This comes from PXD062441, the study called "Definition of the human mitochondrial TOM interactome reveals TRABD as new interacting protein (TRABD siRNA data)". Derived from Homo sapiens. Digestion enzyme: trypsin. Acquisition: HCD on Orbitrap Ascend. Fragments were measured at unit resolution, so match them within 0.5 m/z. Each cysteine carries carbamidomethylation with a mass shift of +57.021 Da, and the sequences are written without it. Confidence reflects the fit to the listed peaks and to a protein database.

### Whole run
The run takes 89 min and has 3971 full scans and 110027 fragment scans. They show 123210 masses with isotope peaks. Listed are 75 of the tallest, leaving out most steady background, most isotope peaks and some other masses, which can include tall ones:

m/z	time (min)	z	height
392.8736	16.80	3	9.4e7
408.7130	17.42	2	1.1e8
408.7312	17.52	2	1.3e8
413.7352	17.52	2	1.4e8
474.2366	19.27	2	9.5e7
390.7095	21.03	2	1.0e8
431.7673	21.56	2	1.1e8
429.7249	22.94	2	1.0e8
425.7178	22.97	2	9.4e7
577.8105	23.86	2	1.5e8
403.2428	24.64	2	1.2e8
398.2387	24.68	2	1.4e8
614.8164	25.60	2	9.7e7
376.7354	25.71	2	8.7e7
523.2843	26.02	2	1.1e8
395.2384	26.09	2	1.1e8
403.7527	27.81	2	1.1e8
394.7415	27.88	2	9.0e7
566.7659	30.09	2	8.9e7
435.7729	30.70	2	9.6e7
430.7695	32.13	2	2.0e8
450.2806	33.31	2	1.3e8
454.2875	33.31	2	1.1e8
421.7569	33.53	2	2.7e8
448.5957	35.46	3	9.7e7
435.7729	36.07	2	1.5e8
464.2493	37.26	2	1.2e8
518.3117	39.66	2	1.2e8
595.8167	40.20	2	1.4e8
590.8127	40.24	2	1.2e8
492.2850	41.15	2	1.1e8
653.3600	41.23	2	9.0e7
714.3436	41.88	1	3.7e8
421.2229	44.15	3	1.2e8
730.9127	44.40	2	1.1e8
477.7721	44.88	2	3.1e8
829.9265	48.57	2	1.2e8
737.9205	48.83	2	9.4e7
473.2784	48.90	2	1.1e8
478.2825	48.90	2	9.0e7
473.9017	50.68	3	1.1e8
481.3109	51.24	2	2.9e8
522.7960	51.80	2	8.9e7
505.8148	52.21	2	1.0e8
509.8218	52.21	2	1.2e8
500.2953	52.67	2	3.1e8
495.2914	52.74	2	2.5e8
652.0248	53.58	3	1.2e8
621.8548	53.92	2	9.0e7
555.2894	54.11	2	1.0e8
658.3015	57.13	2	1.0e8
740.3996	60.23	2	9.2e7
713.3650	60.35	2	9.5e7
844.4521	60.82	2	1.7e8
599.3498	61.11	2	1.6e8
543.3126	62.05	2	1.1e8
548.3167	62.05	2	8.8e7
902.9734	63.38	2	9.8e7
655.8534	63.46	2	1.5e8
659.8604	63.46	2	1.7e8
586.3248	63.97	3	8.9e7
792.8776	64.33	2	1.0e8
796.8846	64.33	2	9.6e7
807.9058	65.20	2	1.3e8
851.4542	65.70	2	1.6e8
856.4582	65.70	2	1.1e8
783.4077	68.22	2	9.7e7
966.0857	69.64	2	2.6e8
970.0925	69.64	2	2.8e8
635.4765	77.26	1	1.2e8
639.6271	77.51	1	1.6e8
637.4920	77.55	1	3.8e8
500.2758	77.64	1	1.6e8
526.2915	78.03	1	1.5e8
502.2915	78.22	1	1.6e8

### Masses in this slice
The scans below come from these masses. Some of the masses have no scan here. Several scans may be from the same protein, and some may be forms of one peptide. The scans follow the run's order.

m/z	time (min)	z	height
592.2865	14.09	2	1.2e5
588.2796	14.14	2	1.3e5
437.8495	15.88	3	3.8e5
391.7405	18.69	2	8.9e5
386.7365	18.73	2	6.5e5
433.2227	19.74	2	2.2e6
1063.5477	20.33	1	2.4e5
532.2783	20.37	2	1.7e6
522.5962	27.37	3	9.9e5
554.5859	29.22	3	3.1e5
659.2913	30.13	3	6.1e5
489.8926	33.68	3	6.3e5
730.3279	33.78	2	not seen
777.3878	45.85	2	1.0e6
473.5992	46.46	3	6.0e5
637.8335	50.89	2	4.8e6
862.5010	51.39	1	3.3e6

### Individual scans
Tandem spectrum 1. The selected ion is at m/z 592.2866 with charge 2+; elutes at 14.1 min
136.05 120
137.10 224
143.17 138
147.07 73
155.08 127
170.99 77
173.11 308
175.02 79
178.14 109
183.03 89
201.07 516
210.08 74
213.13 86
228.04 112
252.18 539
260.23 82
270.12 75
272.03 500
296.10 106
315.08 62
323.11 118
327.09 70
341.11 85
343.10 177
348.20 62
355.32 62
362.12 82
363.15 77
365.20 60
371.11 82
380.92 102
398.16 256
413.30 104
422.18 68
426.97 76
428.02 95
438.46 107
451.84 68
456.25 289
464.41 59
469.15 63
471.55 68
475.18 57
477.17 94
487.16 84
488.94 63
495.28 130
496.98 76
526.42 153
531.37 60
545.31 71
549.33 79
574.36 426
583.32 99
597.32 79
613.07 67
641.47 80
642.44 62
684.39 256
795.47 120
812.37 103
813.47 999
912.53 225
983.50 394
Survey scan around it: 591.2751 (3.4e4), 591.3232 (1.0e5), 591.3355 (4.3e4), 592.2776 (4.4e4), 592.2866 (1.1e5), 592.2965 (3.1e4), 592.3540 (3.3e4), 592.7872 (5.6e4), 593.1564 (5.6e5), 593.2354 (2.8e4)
Ion assignments: 155.08 y1 | 270.12 y2 | 327.09 y3 | 398.16 y4 | 526.42 y5 | 597.32 y6 | 684.39 y7 | 813.47 y8 | 912.53 y9 | 983.50 y10 | 201.07 b2 | 272.03 b3 | 371.11 b4 | 137.10 y1-H2O | 252.18 y2-H2O | 795.47 y8-H2O | 183.03 b2-H2O | 173.11 a2 | 343.10 a4 or y7^2+ | 583.32 prec-H2O^2+
First choice: AEAVESAQAGDK[Label:13C(6)15N(2)] - 99%

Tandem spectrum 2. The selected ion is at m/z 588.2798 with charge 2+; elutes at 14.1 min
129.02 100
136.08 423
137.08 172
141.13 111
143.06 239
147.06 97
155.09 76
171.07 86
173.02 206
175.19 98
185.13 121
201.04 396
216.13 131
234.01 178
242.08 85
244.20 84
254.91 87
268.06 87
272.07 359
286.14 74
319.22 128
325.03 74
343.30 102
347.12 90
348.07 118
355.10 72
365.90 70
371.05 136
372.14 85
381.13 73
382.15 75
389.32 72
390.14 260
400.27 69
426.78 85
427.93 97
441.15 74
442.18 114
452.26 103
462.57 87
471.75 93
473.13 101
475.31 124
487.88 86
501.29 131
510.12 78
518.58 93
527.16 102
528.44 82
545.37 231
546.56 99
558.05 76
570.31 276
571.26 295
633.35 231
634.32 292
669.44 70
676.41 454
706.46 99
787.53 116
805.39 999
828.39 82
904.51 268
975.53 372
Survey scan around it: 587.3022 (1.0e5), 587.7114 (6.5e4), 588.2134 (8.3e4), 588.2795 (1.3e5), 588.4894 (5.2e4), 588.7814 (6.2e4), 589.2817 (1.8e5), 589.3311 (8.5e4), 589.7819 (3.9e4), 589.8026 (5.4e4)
Against scan 1, this peptide measures about 8.01 Da lighter. The peaks in common include that scan's b2, b3 and b4. Shifted by that mass: scan 1's y1 to 147.06, y3 to 319.22, y4 to 390.14, y7 to 676.41, y8 to 805.39.
Ion assignments: 147.06 y1 | 319.22 y3 | 390.14 y4 | 676.41 y7 | 805.39 y8 | 904.51 y9 | 975.53 y10 | 201.04 b2 | 272.07 b3 | 371.05 b4 | 129.02 y1-H2O | 501.29 y5-NH3 | 571.26 y6-H2O | 286.14 y6-H2O^2+ | 173.02 a2 | 343.30 a4 | 244.20 a3 or y2-H2O
First choice: AEAVESAQAGDK - 99%

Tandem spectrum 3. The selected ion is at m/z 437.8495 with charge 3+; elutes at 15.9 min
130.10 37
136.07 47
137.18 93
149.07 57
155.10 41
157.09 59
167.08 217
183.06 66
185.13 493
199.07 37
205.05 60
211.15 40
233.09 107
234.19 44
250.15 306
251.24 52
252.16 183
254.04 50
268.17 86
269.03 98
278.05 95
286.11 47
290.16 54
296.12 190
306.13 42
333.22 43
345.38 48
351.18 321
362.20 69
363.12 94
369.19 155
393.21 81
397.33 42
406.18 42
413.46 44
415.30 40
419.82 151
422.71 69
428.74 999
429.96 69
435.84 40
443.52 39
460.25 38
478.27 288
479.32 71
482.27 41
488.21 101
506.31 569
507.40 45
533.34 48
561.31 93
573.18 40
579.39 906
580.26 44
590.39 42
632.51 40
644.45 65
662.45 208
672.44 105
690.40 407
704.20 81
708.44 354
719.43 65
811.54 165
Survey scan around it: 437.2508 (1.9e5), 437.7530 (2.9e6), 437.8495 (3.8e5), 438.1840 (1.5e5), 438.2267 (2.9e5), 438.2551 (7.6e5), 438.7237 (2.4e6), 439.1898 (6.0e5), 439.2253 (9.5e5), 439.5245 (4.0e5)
Ion assignments: 155.10 y1 | 252.16 y2 | 269.03 b2 | 704.20 b5 | 579.39 b9^2+ | 137.18 y1-H2O | 363.12 y3-NH3
First choice: MHCCDEVQPK[Label:13C(6)15N(2)] - 98%

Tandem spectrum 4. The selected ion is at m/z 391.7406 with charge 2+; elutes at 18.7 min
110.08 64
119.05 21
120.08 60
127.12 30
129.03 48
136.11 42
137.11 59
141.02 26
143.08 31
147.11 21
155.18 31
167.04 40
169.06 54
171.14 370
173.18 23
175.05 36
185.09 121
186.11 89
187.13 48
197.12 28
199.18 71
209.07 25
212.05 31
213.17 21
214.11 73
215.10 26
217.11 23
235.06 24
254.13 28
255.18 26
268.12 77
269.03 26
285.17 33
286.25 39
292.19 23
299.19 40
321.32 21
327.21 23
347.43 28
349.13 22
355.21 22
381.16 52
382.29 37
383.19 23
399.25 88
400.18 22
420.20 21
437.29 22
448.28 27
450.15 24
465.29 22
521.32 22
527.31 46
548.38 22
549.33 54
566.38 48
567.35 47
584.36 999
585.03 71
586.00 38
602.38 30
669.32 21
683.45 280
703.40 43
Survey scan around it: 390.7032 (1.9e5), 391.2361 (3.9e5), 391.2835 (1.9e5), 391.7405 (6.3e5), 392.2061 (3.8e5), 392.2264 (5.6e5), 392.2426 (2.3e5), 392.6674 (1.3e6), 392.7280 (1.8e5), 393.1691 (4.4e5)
Ion assignments: 185.09 y1 | 286.25 y2 | 399.25 y3 | 527.31 y4 | 584.36 y5 | 683.45 y6 | 199.18 b2 | 566.38 y5-H2O | 171.14 a2 | 400.18 y3 isotope
First choice: VVGQLTR[Label:13C(6)15N(4)] - 99%

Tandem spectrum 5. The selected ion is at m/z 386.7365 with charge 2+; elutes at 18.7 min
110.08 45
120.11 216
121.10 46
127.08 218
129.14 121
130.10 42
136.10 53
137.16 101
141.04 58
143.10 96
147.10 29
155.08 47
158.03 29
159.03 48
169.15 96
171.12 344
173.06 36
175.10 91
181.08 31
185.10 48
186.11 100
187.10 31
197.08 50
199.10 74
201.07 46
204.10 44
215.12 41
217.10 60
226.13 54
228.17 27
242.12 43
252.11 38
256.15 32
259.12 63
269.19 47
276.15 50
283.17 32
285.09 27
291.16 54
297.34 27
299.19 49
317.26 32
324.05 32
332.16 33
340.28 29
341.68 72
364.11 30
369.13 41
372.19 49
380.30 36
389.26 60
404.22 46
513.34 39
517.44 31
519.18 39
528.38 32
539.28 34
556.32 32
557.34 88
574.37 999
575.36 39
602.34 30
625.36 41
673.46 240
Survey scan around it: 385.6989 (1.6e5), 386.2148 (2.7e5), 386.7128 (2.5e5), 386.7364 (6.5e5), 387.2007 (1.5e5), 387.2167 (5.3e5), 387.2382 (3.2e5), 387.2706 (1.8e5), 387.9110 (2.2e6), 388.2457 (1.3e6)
Compared with scan 4, the neutral mass is about 10.01 Da lighter. Recurring here: scan 4's b2. Shifted by that mass: that scan's y1 to 175.10, y2 to 276.15, y3 to 389.26, y5 to 574.37, y6 to 673.46.
Ion assignments: 175.10 y1 | 276.15 y2 | 389.26 y3 | 574.37 y5 | 673.46 y6 | 199.10 b2 | 256.15 b3 | 372.19 y3-NH3 | 556.32 y5-H2O | 557.34 y5-NH3 | 181.08 b2-H2O | 171.12 a2 | 228.17 a3 | 575.36 y5 isotope
First choice: VVGQLTR - 99%

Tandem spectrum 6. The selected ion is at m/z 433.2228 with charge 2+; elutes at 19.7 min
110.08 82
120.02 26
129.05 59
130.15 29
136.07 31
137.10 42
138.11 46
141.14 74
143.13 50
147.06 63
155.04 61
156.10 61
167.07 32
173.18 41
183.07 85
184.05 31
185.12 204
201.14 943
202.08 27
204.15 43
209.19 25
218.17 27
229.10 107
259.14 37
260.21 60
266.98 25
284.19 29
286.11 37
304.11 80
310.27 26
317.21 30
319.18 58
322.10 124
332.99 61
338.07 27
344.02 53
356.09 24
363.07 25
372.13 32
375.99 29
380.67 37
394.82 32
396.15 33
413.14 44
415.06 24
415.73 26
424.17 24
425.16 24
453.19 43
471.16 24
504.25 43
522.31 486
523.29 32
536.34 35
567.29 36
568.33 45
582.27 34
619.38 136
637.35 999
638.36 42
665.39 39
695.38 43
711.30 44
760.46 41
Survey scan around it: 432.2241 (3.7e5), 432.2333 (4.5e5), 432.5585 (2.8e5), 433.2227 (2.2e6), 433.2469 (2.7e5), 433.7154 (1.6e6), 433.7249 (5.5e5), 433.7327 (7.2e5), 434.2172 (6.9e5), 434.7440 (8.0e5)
Ion assignments: 185.12 y1 | 322.10 y2 | 522.31 y4 | 637.35 y5 | 229.10 b2 | 167.07 y1-H2O | 304.11 y2-H2O | 504.25 y4-H2O | 619.38 y5-H2O | 413.14 b4-H2O | 201.14 a2 | 110.08 Imm-H | 523.29 y4 isotope | 638.36 y5 isotope
First choice: DLDSLHR[Label:13C(6)15N(4)] - 99%

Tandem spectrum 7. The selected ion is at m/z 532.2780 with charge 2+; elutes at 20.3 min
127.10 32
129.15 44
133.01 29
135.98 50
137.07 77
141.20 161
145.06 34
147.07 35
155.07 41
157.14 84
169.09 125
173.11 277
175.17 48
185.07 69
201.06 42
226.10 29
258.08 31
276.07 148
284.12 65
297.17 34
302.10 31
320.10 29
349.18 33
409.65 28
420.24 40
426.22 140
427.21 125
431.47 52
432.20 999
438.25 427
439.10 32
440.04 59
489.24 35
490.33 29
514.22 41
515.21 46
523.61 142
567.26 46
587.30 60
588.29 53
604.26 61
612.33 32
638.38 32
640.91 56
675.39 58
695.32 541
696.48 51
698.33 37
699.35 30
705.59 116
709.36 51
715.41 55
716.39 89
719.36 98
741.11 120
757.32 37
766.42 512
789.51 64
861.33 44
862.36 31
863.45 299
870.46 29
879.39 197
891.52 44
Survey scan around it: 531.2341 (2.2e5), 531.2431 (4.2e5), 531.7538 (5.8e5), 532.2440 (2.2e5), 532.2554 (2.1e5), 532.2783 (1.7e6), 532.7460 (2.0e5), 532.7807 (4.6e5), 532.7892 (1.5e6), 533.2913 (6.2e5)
Ion assignments: 155.07 y1 | 284.12 y2 | 438.25 y4 | 567.26 y5 | 638.38 y6 | 695.32 y7 | 766.42 y8 | 863.45 y9 | 432.20 y9^2+ | 201.06 b2 | 426.22 b5 | 137.07 y1-H2O | 420.24 y4-H2O | 173.11 a2 | 523.61 prec-H2O^2+ | 439.10 y4 isotope | 696.48 y7 isotope
First choice: SIPAGAEPGEK[Label:13C(6)15N(2)] - 99%

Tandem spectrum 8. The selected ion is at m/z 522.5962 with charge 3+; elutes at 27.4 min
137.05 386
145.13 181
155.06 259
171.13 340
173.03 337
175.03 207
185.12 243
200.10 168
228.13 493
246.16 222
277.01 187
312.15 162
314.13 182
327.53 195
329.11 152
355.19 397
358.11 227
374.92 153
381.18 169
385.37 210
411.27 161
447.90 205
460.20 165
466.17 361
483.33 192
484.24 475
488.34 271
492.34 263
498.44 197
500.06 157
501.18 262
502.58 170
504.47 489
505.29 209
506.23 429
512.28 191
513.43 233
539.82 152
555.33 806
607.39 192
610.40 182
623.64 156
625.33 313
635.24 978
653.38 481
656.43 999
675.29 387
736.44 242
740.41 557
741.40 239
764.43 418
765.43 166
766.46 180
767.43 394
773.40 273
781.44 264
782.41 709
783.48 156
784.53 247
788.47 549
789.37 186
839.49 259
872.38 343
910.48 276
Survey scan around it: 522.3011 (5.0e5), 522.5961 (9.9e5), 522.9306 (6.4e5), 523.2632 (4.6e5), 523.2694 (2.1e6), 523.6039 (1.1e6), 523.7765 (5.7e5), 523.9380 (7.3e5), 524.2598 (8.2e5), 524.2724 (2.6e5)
Ion assignments: 155.06 y1 | 355.19 y3 | 484.24 y4 | 555.33 y5 | 656.43 y6 | 784.53 y7 | 653.38 b5 | 782.41 b6 | 910.48 b7 | 506.23 b8^2+ | 783.48 b6 isotope
First choice: ELR[Label:13C(6)15N(4)]DEEQTAESIK[Label:13C(6)15N(2)] - 99%

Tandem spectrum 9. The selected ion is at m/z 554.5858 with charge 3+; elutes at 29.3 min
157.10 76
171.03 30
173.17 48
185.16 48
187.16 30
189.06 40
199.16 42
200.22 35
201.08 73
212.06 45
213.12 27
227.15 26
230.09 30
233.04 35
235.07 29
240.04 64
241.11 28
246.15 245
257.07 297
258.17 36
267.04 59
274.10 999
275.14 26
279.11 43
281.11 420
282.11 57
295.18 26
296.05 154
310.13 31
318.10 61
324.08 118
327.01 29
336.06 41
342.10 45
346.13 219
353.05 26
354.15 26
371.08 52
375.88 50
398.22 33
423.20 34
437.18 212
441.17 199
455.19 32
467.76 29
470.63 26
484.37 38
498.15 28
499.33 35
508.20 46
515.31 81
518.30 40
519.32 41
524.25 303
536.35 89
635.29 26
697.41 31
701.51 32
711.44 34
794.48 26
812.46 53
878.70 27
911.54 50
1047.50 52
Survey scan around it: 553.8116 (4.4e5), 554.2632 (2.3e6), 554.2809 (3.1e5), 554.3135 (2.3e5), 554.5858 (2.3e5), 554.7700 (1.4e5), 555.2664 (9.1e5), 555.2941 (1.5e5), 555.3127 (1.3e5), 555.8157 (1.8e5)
Ion assignments: 185.16 y1 | 635.29 y5 | 1047.50 y9 | 524.25 y9^2+ | 515.31 y9-H2O^2+ | 240.04 b2-H2O | 230.09 a2
First choice: EQEPMPTVDSHEPR[Label:13C(6)15N(4)] - 85%

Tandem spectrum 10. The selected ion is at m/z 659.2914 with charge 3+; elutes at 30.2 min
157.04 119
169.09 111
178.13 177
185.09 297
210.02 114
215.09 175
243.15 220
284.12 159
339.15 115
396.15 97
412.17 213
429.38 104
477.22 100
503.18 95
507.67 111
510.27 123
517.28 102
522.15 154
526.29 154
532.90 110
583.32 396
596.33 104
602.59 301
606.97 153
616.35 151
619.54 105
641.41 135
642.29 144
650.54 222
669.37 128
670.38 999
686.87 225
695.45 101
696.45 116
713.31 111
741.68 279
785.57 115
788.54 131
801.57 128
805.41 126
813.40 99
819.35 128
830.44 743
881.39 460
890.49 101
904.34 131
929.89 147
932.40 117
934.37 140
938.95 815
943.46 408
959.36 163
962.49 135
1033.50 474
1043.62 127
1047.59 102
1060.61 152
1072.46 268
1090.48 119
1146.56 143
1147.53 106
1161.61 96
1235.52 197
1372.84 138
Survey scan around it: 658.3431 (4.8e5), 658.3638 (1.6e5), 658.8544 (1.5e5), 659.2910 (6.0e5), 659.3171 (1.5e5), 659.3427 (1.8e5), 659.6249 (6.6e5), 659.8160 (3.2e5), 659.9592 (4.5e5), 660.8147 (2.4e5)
Ion assignments: 185.09 y1 | 284.12 y2 | 412.17 y3 | 526.29 y4 | 583.32 y5 | 670.38 y6 | 830.44 y7 | 943.46 y8 | 1072.46 y9 | 1235.52 y10 | 686.87 y11^2+ | 801.57 y13^2+ | 881.39 y14^2+ | 938.95 y15^2+ | 215.09 b2 | 904.34 b7 | 1033.50 b8 | 517.28 b8^2+ | 1146.56 b9 | 813.40 y7-NH3 | 713.31 a6 | 1147.53 b9 isotope
First choice: VDCTQHYELCSGNQVR[Label:13C(6)15N(4)] - 99%

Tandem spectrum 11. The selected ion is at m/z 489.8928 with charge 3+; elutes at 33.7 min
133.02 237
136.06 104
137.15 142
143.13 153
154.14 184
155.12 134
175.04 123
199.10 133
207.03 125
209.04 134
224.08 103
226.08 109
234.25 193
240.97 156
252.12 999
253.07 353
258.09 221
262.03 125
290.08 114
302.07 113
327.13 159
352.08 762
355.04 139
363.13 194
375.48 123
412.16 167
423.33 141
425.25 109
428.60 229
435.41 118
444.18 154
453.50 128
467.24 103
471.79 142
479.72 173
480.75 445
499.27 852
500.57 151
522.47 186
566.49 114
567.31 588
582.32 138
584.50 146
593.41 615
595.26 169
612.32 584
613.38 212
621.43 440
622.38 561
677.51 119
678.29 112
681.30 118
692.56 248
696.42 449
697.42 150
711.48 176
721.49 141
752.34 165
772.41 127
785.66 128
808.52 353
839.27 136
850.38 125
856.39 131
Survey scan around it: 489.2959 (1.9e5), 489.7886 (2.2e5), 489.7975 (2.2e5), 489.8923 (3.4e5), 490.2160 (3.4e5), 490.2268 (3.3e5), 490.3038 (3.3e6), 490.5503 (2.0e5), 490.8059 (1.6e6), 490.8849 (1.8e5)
Ion assignments: 155.12 y1 | 252.12 y2 | 567.31 y5 | 696.42 y6 | 856.39 y7 | 428.60 y7^2+ | 352.08 b3 | 499.27 b4 | 612.32 b5 | 772.41 b6 | 479.72 b8^2+ | 137.15 y1-H2O | 613.38 b5 isotope | 697.42 y6 isotope
First choice: DHVFLCEGEEPK[Label:13C(6)15N(2)] - 99%

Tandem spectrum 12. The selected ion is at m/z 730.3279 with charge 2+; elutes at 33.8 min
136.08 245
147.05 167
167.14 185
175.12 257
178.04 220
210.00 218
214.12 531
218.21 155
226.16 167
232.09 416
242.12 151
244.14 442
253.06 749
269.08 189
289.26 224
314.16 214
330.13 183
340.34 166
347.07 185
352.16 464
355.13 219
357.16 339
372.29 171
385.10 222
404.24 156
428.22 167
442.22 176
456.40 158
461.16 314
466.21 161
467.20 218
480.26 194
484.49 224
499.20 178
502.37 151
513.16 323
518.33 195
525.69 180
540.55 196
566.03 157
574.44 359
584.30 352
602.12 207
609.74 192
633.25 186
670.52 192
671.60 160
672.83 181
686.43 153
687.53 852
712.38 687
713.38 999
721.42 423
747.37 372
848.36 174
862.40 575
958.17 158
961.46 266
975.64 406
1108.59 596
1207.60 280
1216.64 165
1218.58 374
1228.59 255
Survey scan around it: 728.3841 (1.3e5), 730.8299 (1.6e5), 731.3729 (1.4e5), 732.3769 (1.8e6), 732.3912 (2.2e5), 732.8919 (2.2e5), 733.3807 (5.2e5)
Against scan 11, this peptide measures about 8.02 Da lighter. The peaks in common include scan 11's b3 and b4. Shifted by that mass: scan 11's y1 to 147.05, y2 to 244.14, y7 to 848.36.
Ion assignments: 147.05 y1 | 244.14 y2 | 502.37 y4 | 848.36 y7 | 961.46 y8 | 1108.59 y9 | 1207.60 y10 | 672.83 y11^2+ | 253.06 b2 | 352.16 b3 | 499.20 b4 | 1216.64 b10 | 226.16 y2-H2O | 584.30 a5 | 721.42 prec-H2O^2+
First choice: DHVFLCEGEEPK - 99%

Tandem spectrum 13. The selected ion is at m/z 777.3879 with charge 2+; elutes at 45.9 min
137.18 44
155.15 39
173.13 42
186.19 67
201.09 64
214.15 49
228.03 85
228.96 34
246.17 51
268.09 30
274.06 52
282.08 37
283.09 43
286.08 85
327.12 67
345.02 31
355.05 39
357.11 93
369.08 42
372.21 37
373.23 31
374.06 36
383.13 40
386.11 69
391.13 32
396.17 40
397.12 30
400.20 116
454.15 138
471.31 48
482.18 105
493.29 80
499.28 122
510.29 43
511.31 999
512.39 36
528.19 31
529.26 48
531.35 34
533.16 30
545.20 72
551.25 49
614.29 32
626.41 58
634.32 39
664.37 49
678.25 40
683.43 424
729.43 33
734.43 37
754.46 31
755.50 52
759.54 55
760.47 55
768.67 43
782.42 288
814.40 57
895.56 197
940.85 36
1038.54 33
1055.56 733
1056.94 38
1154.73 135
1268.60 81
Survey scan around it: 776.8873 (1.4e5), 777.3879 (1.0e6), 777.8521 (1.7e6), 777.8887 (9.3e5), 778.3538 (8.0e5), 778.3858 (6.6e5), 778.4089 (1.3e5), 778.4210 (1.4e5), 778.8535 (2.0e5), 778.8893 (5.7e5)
Ion assignments: 327.12 y3 | 511.31 y5 | 626.41 y6 | 683.43 y7 | 782.42 y8 | 895.56 y9 | 1055.56 y10 | 1154.73 y11 | 1268.60 y12 | 173.13 b2 | 286.08 b3 | 400.20 b4 | 499.28 b5 | 137.18 y1-H2O | 396.17 y4-H2O | 493.29 y5-H2O | 1038.54 y10-NH3 | 268.09 b3-H2O | 383.13 b4-NH3 | 482.18 b5-NH3 | 754.46 b7-H2O | 755.50 b7-NH3 | 372.21 a4 | 471.31 a5 | 512.39 y5 isotope
First choice: GDINVCIVGDPSTAK[Label:13C(6)15N(2)] - 99%

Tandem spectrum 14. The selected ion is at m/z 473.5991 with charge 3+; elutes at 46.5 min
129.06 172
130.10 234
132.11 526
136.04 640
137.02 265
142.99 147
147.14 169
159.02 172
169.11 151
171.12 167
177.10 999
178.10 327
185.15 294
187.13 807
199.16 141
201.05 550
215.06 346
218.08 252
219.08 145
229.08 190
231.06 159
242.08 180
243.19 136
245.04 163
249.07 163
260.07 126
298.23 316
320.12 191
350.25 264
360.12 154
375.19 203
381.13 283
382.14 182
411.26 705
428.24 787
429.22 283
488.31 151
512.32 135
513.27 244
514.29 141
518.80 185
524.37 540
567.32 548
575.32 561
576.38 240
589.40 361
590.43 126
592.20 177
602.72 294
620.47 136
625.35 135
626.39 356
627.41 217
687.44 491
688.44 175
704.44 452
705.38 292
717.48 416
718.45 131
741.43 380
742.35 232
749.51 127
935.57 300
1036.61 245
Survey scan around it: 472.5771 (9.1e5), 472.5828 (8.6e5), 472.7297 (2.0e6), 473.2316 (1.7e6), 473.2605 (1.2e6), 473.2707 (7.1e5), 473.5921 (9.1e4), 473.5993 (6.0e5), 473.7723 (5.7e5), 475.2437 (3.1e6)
Ion assignments: 620.47 y5 | 749.51 y6 | 375.19 y6^2+ | 935.57 y7 | 1036.61 y8 | 518.80 y8^2+ | 567.32 y9^2+ | 602.72 y10^2+ | 215.06 b2 | 512.32 b9-H2O^2+ | 187.13 a2 | 159.02 Imm-W
First choice: TLAPTWEELSK[Label:13C(6)15N(2)]K[Label:13C(6)15N(2)] - 80%

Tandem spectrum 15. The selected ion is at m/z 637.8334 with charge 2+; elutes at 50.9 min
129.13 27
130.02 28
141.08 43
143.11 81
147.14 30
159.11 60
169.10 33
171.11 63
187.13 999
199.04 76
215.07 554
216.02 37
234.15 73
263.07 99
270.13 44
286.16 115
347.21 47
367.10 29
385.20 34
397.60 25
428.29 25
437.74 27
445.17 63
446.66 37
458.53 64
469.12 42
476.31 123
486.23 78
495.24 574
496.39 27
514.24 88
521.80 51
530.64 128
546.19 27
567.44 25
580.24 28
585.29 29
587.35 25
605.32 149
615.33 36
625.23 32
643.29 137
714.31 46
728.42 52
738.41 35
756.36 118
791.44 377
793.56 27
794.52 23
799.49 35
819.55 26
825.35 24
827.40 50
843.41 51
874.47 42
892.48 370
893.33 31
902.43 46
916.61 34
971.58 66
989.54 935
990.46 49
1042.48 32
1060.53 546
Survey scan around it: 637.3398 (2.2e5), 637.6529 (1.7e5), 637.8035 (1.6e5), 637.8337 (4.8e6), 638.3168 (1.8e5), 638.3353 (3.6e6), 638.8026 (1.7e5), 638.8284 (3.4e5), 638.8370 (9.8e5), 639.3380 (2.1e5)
Ion assignments: 147.14 y1 | 234.15 y2 | 347.21 y3 | 476.31 y4 | 605.32 y5 | 791.44 y6 | 892.48 y7 | 989.54 y8 | 495.24 y8^2+ | 1060.53 y9 | 530.64 y9^2+ | 215.07 b2 | 286.16 b3 | 799.49 b7 | 129.13 y1-H2O | 130.02 y1-NH3 | 874.47 y7-H2O | 971.58 y8-H2O | 1042.48 y9-H2O | 187.13 a2 | 159.11 Imm-W | 893.33 y7 isotope | 990.46 y8 isotope
First choice: TLAPTWEELSK - 99%

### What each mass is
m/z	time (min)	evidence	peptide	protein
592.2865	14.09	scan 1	AEAVESAQAGDK[Label:13C(6)15N(2)]	MCM6
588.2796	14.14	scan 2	AEAVESAQAGDK	MCM6
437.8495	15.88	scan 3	MHCCDEVQPK[Label:13C(6)15N(2)]	MCM6
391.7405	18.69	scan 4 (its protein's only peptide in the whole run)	VVGQLTR[Label:13C(6)15N(4)]	PAWR (rests on one peptide)
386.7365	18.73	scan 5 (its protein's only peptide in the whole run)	VVGQLTR	PAWR (rests on one peptide)
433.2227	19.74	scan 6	DLDSLHR[Label:13C(6)15N(4)]	TXNDC5
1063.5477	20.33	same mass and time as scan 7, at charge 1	SIPAGAEPGEK[Label:13C(6)15N(2)]	JPT2
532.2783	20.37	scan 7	SIPAGAEPGEK[Label:13C(6)15N(2)]	JPT2
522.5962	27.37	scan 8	ELR[Label:13C(6)15N(4)]DEEQTAESIK[Label:13C(6)15N(2)]	MCM6
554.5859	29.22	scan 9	EQEPMPTVDSHEPR[Label:13C(6)15N(4)]	JPT2
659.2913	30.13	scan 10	VDCTQHYELCSGNQVR[Label:13C(6)15N(4)]	TXNDC5
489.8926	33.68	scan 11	DHVFLCEGEEPK[Label:13C(6)15N(2)]	JPT2
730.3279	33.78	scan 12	DHVFLCEGEEPK	JPT2
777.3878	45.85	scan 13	GDINVCIVGDPSTAK[Label:13C(6)15N(2)]	MCM6
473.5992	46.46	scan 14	TLAPTWEELSK[Label:13C(6)15N(2)]K[Label:13C(6)15N(2)] (uncertain)	TXNDC5, if the peptide is right
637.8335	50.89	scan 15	TLAPTWEELSK	TXNDC5
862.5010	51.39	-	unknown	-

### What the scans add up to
- Scans 1, 2, 3, 8 and 13: 4 peptides of DNA replication licensing factor MCM6 (MCM6, Q14566). These scans cover residues 230-241, 314-326, 388-402 and 634-643 of its 821 residues.
- Scans 6, 10 and 15: 3 peptides of Thioredoxin domain-containing protein 5 (TXNDC5, Q8NBS9). These scans cover residues 245-260, 355-365 and 416-422 of its 432 residues. Scan 14 may belong here too.
- Scans 7, 9, 11 and 12: 3 peptides of Jupiter microtubule associated homolog 2 (JPT2, Q9H910). These scans cover residues 113-124, 132-142 and 153-166 of its 190 residues.